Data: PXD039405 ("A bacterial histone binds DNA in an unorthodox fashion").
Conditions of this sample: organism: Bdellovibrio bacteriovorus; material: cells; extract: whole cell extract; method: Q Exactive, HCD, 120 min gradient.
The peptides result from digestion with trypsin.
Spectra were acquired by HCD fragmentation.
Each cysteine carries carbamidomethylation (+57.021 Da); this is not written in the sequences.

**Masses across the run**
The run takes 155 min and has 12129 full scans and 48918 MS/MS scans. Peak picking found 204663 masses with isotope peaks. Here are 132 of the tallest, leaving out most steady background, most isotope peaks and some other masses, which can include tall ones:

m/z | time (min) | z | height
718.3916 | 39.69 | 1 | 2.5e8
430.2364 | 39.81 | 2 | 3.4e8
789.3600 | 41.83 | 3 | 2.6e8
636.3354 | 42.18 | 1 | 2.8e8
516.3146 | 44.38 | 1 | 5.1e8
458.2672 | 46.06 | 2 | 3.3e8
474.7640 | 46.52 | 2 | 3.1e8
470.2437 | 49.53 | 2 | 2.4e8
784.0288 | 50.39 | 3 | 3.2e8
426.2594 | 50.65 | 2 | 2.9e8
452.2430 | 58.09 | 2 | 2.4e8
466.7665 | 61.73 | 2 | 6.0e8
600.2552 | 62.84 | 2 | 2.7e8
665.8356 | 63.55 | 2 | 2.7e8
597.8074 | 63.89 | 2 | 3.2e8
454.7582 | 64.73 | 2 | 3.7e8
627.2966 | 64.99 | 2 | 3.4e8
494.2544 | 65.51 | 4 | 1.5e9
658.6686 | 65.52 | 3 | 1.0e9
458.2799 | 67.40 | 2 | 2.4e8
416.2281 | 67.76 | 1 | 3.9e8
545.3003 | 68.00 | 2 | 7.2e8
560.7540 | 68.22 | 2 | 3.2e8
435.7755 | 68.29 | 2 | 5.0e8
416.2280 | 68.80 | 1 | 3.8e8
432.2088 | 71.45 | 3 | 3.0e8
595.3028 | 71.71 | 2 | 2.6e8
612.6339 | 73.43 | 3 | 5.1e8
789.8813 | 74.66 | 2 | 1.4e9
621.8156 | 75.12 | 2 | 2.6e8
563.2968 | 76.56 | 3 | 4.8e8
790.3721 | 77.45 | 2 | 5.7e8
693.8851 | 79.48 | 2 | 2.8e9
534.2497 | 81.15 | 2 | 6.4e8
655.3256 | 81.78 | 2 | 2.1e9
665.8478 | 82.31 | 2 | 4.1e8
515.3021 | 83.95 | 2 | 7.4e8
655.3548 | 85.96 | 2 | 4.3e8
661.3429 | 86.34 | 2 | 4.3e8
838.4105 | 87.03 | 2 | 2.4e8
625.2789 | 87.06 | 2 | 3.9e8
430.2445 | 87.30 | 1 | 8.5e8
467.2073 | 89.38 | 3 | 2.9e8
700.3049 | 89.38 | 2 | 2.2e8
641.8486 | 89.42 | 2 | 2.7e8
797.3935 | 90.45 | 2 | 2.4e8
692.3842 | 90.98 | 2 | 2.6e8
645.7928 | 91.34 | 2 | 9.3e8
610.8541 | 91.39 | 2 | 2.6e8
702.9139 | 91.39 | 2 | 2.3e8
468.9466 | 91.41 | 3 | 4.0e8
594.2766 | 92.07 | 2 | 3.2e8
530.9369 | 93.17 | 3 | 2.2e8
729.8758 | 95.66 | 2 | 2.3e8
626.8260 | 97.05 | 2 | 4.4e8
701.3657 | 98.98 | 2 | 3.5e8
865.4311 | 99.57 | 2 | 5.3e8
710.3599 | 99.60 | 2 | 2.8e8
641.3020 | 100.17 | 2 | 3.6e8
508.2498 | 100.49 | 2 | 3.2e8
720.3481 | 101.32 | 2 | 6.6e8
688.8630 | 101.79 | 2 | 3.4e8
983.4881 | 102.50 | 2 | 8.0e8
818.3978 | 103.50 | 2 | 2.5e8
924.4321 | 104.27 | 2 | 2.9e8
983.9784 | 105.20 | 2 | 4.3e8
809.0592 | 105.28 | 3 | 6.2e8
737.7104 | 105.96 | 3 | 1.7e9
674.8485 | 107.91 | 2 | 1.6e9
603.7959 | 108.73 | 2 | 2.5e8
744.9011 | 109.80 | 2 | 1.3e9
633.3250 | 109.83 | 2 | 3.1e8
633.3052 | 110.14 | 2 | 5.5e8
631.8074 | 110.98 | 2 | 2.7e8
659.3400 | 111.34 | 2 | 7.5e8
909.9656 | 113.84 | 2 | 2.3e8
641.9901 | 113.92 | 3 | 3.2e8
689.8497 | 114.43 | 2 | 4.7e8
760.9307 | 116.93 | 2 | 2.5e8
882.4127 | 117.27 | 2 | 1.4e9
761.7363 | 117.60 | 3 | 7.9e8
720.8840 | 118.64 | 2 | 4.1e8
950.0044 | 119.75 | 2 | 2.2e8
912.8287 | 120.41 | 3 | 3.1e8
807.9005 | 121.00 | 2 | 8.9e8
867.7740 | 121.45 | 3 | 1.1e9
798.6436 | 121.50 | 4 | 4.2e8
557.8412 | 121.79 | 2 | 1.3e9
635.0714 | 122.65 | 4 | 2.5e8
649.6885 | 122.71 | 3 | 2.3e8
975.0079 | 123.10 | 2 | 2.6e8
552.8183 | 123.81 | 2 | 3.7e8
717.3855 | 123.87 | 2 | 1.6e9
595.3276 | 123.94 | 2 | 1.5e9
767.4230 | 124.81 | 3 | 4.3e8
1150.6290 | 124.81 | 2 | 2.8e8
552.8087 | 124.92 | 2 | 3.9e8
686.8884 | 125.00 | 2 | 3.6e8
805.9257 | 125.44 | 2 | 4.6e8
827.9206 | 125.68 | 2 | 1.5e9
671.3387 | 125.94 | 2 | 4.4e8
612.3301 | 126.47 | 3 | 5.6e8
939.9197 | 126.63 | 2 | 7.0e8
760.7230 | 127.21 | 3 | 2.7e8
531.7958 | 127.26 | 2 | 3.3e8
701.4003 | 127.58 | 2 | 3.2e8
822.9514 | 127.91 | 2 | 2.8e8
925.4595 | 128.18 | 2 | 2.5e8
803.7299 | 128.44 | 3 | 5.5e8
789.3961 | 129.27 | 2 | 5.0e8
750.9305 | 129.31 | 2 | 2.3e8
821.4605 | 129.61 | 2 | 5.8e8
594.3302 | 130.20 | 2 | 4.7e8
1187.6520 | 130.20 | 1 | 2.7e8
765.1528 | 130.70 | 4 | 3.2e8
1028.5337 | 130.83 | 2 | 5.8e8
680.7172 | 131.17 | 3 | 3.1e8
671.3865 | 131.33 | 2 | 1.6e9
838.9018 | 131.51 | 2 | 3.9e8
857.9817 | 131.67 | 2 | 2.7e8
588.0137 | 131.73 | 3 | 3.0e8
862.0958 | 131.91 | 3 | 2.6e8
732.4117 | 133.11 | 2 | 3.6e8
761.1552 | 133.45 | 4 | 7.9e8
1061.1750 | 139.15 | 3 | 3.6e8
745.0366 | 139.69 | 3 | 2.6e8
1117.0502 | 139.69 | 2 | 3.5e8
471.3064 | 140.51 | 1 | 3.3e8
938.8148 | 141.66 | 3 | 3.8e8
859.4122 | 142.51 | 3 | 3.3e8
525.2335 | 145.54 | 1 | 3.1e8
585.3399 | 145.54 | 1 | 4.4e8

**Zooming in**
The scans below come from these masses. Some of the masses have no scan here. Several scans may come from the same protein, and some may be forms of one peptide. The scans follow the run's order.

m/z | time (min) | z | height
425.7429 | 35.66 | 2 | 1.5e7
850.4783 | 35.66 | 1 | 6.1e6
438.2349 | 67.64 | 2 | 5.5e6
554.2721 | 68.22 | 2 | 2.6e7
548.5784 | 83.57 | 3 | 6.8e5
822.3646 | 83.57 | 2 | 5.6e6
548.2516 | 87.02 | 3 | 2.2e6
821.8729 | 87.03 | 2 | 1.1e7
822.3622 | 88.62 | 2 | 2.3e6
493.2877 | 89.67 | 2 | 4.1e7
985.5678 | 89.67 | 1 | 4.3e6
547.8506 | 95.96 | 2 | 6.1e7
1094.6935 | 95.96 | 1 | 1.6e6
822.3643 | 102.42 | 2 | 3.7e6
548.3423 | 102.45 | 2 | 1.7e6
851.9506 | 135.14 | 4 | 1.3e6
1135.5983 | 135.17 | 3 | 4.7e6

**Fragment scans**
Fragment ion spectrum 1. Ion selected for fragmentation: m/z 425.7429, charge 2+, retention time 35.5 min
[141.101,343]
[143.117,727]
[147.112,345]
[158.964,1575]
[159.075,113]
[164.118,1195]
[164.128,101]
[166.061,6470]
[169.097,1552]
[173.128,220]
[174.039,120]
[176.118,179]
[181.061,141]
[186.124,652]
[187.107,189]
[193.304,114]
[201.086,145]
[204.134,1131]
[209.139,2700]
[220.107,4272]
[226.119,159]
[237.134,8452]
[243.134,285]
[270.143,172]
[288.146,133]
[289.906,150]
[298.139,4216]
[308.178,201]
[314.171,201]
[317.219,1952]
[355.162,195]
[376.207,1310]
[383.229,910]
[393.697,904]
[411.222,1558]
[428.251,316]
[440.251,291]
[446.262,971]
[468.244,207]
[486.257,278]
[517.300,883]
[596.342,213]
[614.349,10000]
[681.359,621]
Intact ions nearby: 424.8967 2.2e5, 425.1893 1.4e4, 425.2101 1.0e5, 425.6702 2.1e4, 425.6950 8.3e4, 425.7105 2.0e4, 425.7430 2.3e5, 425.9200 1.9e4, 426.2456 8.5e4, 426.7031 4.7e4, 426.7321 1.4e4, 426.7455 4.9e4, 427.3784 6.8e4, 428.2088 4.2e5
Top hit: VHPAELGK
Certainty: 99%
Protein: Acetyl-CoA acyltransferase (Bd1835, Q6MM13)
Peaks accounted for: PA-CO internal = 141.10; y1 = 147.11; PA internal = 169.10; y2-H2O = 186.12; y2-NH3 = 187.11; AE internal = 201.09; y2 = 204.13; a2 = 209.14; b2 = 237.13; EL internal = 243.13; PAE internal = 298.14; AEL internal = 314.17; y3 = 317.22; y7(2+) = 376.21; PAEL internal = 411.22; y4-H2O = 428.25; y4 = 446.26; PAELG internal = 468.24; y5 = 517.30; y6-H2O = 596.34; y6 = 614.35

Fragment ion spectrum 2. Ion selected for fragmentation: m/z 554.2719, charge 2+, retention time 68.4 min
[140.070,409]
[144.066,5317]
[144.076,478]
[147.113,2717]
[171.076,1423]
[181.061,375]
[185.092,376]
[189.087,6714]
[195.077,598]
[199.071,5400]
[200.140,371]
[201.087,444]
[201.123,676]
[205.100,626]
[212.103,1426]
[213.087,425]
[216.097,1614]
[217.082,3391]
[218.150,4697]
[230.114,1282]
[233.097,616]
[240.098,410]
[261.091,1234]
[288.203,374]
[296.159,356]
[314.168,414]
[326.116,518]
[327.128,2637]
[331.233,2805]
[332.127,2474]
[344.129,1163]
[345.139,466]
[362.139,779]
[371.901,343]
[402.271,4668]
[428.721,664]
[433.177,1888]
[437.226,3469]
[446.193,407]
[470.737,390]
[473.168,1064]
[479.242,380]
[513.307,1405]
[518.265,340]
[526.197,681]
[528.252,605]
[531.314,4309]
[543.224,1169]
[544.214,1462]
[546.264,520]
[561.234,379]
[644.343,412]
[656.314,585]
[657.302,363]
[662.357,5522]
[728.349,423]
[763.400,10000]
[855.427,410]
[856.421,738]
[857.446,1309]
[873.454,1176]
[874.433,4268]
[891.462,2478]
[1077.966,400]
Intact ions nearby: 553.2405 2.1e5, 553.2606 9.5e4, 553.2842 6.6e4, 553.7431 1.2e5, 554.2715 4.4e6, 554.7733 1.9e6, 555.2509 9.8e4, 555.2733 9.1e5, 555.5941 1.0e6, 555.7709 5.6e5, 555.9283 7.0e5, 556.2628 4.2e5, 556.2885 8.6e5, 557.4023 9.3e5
Top hit: DTQTMEALAK
Certainty: 75%
Lower-ranked matches: ESQTMEALAK (10%)
Fragments explained for the first candidate: y1 = 147.11; a2 = 189.09; b2-H2O = 199.07; y2-H2O = 200.14; EA internal = 201.09; y2-NH3 = 201.12; TM-CO internal = 205.10; TQ-H2O internal = 212.10; b2 = 217.08; y2 = 218.15; TQ internal = 230.11; TM internal = 233.10; ME internal = 261.09; EAL-H2O internal = 296.16; EAL internal = 314.17; b3-H2O = 327.13; y3 = 331.23; MEA internal = 332.13; TME-H2O internal = 344.13; b3 = 345.14; TME internal = 362.14; y4 = 402.27; TMEA internal = 433.18; y8-H2O(2+) = 437.23; b4 = 446.19; y5-H2O = 513.31; y5 = 531.31; y6-H2O = 644.34; y6 = 662.36; y7 = 763.40; y8-H2O = 873.45; y8-NH3 = 874.43; y8 = 891.46

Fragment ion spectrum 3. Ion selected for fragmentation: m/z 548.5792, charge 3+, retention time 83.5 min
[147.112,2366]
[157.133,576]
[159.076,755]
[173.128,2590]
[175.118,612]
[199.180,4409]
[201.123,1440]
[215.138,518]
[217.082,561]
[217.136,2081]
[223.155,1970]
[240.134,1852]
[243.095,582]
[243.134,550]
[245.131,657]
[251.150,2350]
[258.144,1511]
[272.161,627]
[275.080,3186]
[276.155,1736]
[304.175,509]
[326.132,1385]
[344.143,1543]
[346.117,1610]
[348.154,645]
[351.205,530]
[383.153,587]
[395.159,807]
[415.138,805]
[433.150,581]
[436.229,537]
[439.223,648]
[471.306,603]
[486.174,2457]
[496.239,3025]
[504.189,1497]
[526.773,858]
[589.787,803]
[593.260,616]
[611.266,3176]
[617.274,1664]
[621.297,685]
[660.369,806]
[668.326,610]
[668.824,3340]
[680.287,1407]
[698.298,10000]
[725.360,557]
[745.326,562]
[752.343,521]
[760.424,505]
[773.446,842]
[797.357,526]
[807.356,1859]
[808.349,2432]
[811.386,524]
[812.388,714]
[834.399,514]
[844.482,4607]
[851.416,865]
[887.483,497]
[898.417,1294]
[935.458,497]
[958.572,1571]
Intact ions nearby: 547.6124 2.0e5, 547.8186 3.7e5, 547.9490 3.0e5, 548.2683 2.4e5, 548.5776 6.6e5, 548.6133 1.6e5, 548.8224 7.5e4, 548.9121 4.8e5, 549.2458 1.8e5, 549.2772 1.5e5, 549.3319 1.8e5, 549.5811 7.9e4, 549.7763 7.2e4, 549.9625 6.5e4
Top hit: NCASALESISN(deam)GYEK
Certainty: 99%
Protein: Acetyl-CoA acyltransferase (Bd1835, Q6MM13)
Peaks accounted for: y1 = 147.11; AS internal = 159.08; SI-CO internal = 173.13; SI internal = 201.12; LE-CO internal = 215.14; ES internal = 217.08; LE internal = 243.13; y2-H2O = 258.14; SAL internal = 272.16; b2 = 275.08; y2 = 276.16; b3 = 346.12; b4-H2O = 415.14; b4 = 433.15; y3 = 439.22; b5-H2O = 486.17; y4 = 496.24; b5 = 504.19; y5-H2O = 593.26; y5 = 611.27; b6 = 617.27; y6-H2O = 680.29; y6 = 698.30; y7 = 811.39; y8 = 898.42

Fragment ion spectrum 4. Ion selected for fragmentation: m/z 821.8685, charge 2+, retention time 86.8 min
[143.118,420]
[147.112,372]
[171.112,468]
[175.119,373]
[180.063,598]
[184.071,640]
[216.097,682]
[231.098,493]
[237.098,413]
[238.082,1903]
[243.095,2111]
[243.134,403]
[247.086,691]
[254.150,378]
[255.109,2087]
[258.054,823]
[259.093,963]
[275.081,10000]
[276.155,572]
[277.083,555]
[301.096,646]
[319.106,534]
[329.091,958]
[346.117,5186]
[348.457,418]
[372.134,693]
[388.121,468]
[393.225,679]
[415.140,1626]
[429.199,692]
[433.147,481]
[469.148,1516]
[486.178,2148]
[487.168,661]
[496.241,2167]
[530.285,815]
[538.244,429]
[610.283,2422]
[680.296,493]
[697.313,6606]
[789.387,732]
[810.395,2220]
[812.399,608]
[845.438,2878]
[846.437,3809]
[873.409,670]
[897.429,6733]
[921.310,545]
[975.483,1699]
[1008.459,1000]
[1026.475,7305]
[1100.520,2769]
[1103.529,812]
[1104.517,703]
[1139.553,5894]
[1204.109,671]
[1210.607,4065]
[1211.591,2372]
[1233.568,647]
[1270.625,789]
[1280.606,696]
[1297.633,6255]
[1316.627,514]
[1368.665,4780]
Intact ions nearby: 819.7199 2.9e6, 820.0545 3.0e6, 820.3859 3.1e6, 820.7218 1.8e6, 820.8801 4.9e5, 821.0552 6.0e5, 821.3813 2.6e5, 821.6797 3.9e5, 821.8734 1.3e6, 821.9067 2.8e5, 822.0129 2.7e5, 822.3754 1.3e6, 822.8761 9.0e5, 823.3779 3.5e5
Against scan 3, this peptide measures about 0.99 Da lighter. Recurring here: scan 3's b2, b3, b4, y1, y2 and y4. Shifted by that mass: scan 3's y5 to 610.28, y6 to 697.31, y7 to 810.40, y8 to 897.43.
Top hit: NCASALESISNGYEK
Certainty: 90%
Protein: Acetyl-CoA acyltransferase (Bd1835, Q6MM13)
Peaks accounted for: y1 = 147.11; LE internal = 243.13; a2 = 247.09; b2-NH3 = 258.05; b2 = 275.08; y2 = 276.16; CAS-H2O internal = 301.10; CAS internal = 319.11; b3-NH3 = 329.09; b3 = 346.12; b4-H2O = 415.14; b4 = 433.15; b5-H2O = 486.18; b5-NH3 = 487.17; y4 = 496.24; y5 = 610.28; y6-NH3 = 680.30; y6 = 697.31; y7 = 810.40; y8 = 897.43; y9-H2O = 1008.46; y9 = 1026.48; y10 = 1139.55; y11 = 1210.61; y12-NH3 = 1280.61; y12 = 1297.63; y13 = 1368.67

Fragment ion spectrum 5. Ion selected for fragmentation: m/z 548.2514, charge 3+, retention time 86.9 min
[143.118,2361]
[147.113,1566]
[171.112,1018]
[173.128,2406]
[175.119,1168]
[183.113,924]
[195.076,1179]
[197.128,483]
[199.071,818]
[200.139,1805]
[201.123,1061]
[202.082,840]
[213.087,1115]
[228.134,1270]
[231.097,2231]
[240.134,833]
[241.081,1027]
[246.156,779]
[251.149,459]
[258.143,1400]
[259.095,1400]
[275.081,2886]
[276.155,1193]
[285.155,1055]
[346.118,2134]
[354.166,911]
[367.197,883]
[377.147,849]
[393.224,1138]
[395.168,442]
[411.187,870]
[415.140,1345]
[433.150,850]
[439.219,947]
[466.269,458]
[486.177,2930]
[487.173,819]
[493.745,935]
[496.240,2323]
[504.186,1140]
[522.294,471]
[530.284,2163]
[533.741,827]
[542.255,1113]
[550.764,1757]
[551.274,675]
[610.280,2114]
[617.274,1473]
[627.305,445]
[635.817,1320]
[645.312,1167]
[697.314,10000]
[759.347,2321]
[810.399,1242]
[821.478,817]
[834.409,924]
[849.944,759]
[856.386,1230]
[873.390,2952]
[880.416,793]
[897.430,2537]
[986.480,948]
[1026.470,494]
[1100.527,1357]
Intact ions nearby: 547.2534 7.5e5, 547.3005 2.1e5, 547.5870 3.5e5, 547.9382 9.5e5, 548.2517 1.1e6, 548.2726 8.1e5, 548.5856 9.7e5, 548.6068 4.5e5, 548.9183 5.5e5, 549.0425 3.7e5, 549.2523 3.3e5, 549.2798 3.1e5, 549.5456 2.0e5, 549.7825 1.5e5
Same neutral mass as scan 4, in a different charge state and at about the same time. Recurring here: that scan's y1, y2, y4, y5, y6, y7, y8 and y9.
Top hit: NCASALESISNGYEK
Certainty: 99%
Protein: Acetyl-CoA acyltransferase (Bd1835, Q6MM13)
Peaks accounted for: y1 = 147.11; SI-CO internal = 173.13; SI-H2O internal = 183.11; SI internal = 201.12; SN internal = 202.08; y2-H2O = 258.14; b2 = 275.08; y2 = 276.16; b3 = 346.12; b4-H2O = 415.14; b4 = 433.15; y3 = 439.22; b5-H2O = 486.18; y4 = 496.24; b5 = 504.19; y5 = 610.28; b6 = 617.27; y6 = 697.31; y7 = 810.40; y8 = 897.43; y9 = 1026.47
Probable second peptide in the scan: EEIGINLNNDHFAR (3+), giving y1 = 175.12; y2 = 246.16; b2 = 259.10; y3 = 393.22; y4 = 530.28; y5 = 645.31; y6 = 759.35; y7 = 873.39; y8 = 986.48; y9 = 1100.53

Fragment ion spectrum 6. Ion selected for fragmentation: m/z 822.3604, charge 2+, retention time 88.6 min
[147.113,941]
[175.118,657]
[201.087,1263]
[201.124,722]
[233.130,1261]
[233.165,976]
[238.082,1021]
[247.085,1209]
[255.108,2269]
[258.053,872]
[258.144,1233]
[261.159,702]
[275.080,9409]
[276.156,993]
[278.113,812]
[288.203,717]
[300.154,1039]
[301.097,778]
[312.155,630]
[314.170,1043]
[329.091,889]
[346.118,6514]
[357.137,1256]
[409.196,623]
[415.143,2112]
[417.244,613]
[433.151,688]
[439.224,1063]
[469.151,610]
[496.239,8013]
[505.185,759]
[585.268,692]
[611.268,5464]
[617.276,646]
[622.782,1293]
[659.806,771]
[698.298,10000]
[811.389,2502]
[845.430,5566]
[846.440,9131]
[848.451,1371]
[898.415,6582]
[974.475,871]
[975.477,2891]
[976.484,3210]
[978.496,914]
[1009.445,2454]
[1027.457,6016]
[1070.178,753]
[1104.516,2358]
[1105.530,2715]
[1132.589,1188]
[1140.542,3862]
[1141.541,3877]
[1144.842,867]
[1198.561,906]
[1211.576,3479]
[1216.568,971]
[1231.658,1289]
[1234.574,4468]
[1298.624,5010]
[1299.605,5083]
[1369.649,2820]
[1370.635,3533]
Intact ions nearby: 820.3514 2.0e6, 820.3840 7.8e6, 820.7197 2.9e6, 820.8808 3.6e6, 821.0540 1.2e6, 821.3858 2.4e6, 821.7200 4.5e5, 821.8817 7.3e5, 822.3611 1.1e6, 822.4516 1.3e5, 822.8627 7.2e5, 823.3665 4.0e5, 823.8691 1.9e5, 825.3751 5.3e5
Same neutral mass as scan 3, in a different charge state, but 5 min later. The peaks in common include that scan's y1, y2, y3, y4, y5, y6, y7 and y8.
Top hit: NCASALESISN(deam)GYEK
Certainty: 90%
Protein: Acetyl-CoA acyltransferase (Bd1835, Q6MM13)
Peaks accounted for: y1 = 147.11; SI internal = 201.12; a2 = 247.09; b2-NH3 = 258.05; y2-H2O = 258.14; b2 = 275.08; y2 = 276.16; ALE internal = 314.17; b3-NH3 = 329.09; b3 = 346.12; b4-H2O = 415.14; b4 = 433.15; y3 = 439.22; y4 = 496.24; y5 = 611.27; b6 = 617.28; y6 = 698.30; y7 = 811.39; y8 = 898.42; y9-H2O = 1009.45; y9 = 1027.46; y10 = 1140.54; y10 iso1 = 1141.54; y11 = 1211.58; y12 = 1298.62; y13 = 1369.65

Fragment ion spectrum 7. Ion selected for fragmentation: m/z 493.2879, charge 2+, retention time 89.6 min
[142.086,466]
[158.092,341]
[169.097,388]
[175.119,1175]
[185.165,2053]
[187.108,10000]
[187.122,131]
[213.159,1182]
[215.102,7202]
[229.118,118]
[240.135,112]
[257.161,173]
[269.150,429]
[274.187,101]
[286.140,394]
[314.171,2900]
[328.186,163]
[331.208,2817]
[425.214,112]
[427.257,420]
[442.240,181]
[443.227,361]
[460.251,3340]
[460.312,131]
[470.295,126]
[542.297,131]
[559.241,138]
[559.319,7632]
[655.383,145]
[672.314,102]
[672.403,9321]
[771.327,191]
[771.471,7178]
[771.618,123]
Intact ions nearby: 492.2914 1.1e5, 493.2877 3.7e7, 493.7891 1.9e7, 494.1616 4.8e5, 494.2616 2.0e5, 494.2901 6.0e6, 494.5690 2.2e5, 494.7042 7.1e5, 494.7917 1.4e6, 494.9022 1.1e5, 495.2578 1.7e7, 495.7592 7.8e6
Top hit: DVVLVEGVR
Certainty: 99%
Protein: Acetyl-CoA acyltransferase (Bd1835, Q6MM13)
Peaks accounted for: y1-NH3 = 158.09; y1 = 175.12; VL-CO internal = 185.17; a2 = 187.11; VL internal = 213.16; b2 = 215.10; VE internal = 229.12; y2-NH3 = 257.16; y2 = 274.19; VEG internal = 286.14; b3 = 314.17; y3 = 331.21; b4 = 427.26; y4-H2O = 442.24; y4-NH3 = 443.23; y4 = 460.25; y5-NH3 = 542.30; y5 = 559.32; y6-NH3 = 655.38; y6 = 672.40; y7 = 771.47

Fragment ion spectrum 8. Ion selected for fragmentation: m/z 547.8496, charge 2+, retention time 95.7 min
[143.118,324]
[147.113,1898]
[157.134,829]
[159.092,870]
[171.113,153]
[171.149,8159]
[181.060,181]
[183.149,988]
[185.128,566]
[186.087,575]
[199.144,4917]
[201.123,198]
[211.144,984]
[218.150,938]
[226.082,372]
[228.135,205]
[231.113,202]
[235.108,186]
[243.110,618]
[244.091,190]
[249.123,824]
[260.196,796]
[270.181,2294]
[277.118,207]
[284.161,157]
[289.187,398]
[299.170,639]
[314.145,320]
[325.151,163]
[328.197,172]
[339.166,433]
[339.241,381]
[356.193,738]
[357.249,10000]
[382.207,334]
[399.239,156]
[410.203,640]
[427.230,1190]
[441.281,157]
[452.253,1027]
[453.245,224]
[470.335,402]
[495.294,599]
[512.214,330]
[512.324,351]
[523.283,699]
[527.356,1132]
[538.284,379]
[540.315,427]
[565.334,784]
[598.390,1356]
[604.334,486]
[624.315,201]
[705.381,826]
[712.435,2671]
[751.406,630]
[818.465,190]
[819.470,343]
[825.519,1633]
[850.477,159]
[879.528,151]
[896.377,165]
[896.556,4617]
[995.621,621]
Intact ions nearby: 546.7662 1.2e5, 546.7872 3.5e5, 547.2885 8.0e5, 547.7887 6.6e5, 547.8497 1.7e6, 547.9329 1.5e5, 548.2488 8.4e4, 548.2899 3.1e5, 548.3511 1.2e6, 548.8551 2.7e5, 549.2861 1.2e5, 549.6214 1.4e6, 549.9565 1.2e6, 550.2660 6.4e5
Top hit: VVALNAGIPLK
Certainty: 99%
Protein: Acetyl-CoA acyltransferase (Bd1835, Q6MM13)
Peaks accounted for: VA-CO internal = 143.12; y1 = 147.11; AL-CO internal = 157.13; VA internal = 171.11; a2 = 171.15; IP-CO internal = 183.15; AL internal = 185.13; NA internal = 186.09; b2 = 199.14; IP internal = 211.14; LN internal = 228.14; NAG internal = 243.11; y2 = 260.20; b3 = 270.18; ALN internal = 299.17; y3-H2O = 339.24; LNAG internal = 356.19; y3 = 357.25; y4 = 470.34; y5 = 527.36; y6 = 598.39; y7 = 712.44; y8 = 825.52; y9-NH3 = 879.53; y9 = 896.56; y10 = 995.62
Probable second peptide in the scan: QDVWLYAAK (2+), giving y2 = 218.15; b2 = 244.09; y3 = 289.19; y4 = 452.25; y5 = 565.33; y7 = 850.48

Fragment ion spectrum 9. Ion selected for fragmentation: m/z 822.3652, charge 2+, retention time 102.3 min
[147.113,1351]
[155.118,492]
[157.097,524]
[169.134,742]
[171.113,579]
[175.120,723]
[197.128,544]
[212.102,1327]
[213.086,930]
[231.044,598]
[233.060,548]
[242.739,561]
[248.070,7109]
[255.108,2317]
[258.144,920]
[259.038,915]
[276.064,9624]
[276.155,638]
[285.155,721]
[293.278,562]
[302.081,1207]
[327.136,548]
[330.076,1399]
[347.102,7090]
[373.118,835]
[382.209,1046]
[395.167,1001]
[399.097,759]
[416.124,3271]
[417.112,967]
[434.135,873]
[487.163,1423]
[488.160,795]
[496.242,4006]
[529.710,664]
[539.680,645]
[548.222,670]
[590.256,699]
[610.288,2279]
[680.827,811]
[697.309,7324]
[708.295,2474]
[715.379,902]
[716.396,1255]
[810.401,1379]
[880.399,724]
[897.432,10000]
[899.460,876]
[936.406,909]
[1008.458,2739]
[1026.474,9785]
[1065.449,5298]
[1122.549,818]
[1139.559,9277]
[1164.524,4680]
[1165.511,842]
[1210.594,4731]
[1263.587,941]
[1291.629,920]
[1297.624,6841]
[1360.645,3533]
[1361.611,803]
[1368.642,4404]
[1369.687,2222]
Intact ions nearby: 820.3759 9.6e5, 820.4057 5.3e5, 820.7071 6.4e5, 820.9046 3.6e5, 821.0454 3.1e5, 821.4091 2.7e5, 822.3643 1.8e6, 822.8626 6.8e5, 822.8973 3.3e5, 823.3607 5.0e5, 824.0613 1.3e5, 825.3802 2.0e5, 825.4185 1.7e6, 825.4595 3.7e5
The same neutral mass as scan 3, in a different charge state, but 19 min later. A modification may sit on another residue here, which would move the fragments between the two sites. Recurring here: that scan's y1, y2 and y4.
Top hit: N(deam)CASALESISNGYEK
Certainty: 99%
Protein: Acetyl-CoA acyltransferase (Bd1835, Q6MM13)
Peaks accounted for: y1 = 147.11; a2 = 248.07; y2-H2O = 258.14; b2-NH3 = 259.04; b2 = 276.06; y2 = 276.16; b3-NH3 = 330.08; b3 = 347.10; b4-H2O = 416.12; b4-NH3 = 417.11; b4 = 434.14; b5-H2O = 487.16; y4 = 496.24; y5 = 610.29; y6 = 697.31; y7 = 810.40; y8-NH3 = 880.40; y8 = 897.43; y9-H2O = 1008.46; y9 = 1026.47; y10 = 1139.56; y11 = 1210.59; y12 = 1297.62

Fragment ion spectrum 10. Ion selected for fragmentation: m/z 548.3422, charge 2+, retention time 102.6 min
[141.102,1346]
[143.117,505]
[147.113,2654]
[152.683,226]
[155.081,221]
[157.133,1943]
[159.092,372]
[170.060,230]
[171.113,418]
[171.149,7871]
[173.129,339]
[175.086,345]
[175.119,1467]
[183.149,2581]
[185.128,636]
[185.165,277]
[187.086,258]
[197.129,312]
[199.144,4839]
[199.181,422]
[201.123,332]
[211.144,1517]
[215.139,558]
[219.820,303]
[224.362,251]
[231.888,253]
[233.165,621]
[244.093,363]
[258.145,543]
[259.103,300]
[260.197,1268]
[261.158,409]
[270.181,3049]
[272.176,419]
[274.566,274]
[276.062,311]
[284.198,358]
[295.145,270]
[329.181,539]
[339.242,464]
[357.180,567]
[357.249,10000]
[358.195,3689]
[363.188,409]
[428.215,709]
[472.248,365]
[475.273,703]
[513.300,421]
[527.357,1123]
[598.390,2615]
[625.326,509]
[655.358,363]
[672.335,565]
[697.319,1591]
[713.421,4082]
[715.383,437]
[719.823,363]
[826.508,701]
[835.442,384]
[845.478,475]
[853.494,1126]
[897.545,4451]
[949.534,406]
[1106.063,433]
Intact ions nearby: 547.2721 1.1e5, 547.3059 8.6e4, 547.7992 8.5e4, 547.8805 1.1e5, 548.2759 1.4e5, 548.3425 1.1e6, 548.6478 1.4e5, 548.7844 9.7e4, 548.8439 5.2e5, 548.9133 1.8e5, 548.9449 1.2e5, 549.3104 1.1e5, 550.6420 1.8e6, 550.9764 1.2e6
Relative to scan 8, the neutral mass is about 0.99 Da heavier. The peaks in common include scan 8's b2, b3, y1, y2, y3, y5 and y6. Shifted by that mass: scan 8's y7 to 713.42, y8 to 826.51, y9 to 897.55.
Top hit: VVALN(deam)AGIPLK
Certainty: 99%
Protein: Acetyl-CoA acyltransferase (Bd1835, Q6MM13)
Peaks accounted for: VA-CO internal = 143.12; y1 = 147.11; AL-CO internal = 157.13; VA internal = 171.11; a2 = 171.15; IP-CO internal = 183.15; AL internal = 185.13; b2 = 199.14; IP internal = 211.14; N(deam)AG internal = 244.09; y2 = 260.20; b3 = 270.18; VAL internal = 284.20; y3-H2O = 339.24; LN(deam)AG internal = 357.18; y3 = 357.25; y5 = 527.36; y6 = 598.39; y7 = 713.42; y8 = 826.51; y9 = 897.55

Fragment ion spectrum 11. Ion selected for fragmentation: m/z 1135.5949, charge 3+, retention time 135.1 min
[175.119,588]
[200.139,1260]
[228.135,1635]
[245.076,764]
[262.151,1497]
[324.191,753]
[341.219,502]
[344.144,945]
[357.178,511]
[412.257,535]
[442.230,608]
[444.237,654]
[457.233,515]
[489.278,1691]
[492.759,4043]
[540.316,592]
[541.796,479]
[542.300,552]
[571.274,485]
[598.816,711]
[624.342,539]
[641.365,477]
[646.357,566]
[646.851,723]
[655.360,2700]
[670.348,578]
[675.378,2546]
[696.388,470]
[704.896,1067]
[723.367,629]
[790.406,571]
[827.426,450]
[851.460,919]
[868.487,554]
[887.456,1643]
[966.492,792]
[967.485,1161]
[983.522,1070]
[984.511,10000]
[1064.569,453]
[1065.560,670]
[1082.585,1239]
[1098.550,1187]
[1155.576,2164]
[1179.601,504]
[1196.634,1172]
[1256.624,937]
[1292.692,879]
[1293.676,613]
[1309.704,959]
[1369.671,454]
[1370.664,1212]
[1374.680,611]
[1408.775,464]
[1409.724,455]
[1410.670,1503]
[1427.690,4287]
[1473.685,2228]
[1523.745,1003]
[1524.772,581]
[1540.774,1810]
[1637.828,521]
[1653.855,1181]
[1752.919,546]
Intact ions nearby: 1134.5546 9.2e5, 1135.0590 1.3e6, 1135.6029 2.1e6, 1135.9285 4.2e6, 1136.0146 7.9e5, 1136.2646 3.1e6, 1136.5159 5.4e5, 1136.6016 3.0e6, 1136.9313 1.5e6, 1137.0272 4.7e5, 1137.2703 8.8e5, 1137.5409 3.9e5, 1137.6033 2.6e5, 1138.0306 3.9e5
Top hit: QVIAQTNLDVNLVDEVIIGNTGNPPDSVNISR
Certainty: 99%
Protein: Acetyl-CoA acyltransferase (Bd1835, Q6MM13)
Peaks accounted for: y1 = 175.12; a2 = 200.14; b2 = 228.14; DE internal = 245.08; y2 = 262.15; b3-NH3 = 324.19; b3 = 341.22; VDE internal = 344.14; b4 = 412.26; NLDV internal = 442.23; y8(2+) = 444.24; LVDE internal = 457.23; y4 = 489.28; y9(2+) = 492.76; b5 = 540.32; b6-NH3 = 624.34; b6 = 641.37; y6 = 675.38; y7 = 790.41; y16(2+) = 827.43; b8-NH3 = 851.46; b8 = 868.49; y8 = 887.46; b9-NH3 = 966.49; y9-NH3 = 967.49; b9 = 983.52; y9 = 984.51; b10-H2O = 1064.57; b10-NH3 = 1065.56; b10 = 1082.59; y10 = 1098.55; y11 = 1155.58; b11-NH3 = 1179.60; b11 = 1196.63; y12 = 1256.62; b12-NH3 = 1292.69; b12 = 1309.70; y13 = 1370.66; b13 = 1408.78; y14-NH3 = 1410.67; y14 = 1427.69; y15-NH3 = 1523.75; y15 = 1540.77; y16 = 1653.86; y17 = 1752.92

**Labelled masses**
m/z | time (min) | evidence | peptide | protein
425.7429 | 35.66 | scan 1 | VHPAELGK | Acetyl-CoA acyltransferase (Q6MM13)
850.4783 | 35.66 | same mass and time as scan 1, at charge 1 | VHPAELGK | Acetyl-CoA acyltransferase (Q6MM13)
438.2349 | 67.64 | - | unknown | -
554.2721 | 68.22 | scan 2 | DTQTMEALAK (uncertain) | -
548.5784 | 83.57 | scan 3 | NCASALESISN(deam)GYEK | Acetyl-CoA acyltransferase (Q6MM13)
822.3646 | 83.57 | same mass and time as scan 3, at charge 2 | NCASALESISN(deam)GYEK | Acetyl-CoA acyltransferase (Q6MM13)
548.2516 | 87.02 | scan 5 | NCASALESISNGYEK | Acetyl-CoA acyltransferase (Q6MM13)
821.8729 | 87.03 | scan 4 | NCASALESISNGYEK | Acetyl-CoA acyltransferase (Q6MM13)
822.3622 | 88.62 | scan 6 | NCASALESISN(deam)GYEK | Acetyl-CoA acyltransferase (Q6MM13)
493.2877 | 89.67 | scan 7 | DVVLVEGVR | Acetyl-CoA acyltransferase (Q6MM13)
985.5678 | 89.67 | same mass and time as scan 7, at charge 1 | DVVLVEGVR | Acetyl-CoA acyltransferase (Q6MM13)
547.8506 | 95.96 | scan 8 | VVALNAGIPLK | Acetyl-CoA acyltransferase (Q6MM13)
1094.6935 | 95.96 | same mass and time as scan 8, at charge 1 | VVALNAGIPLK | Acetyl-CoA acyltransferase (Q6MM13)
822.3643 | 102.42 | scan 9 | N(deam)CASALESISNGYEK | Acetyl-CoA acyltransferase (Q6MM13)
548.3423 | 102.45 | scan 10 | VVALN(deam)AGIPLK | Acetyl-CoA acyltransferase (Q6MM13)
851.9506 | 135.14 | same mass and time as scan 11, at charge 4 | QVIAQTNLDVNLVDEVIIGNTGNPPDSVNISR | Acetyl-CoA acyltransferase (Q6MM13)
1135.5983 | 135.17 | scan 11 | QVIAQTNLDVNLVDEVIIGNTGNPPDSVNISR | Acetyl-CoA acyltransferase (Q6MM13)

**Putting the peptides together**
- Scans 1, 3, 4, 5, 6, 7, 8, 9, 10 and 11: 5 peptides of Acetyl-CoA acyltransferase (Bd1835, Q6MM13). These scans cover residues 6-14, 27-34, 39-81 and 90-104 of its 447 residues.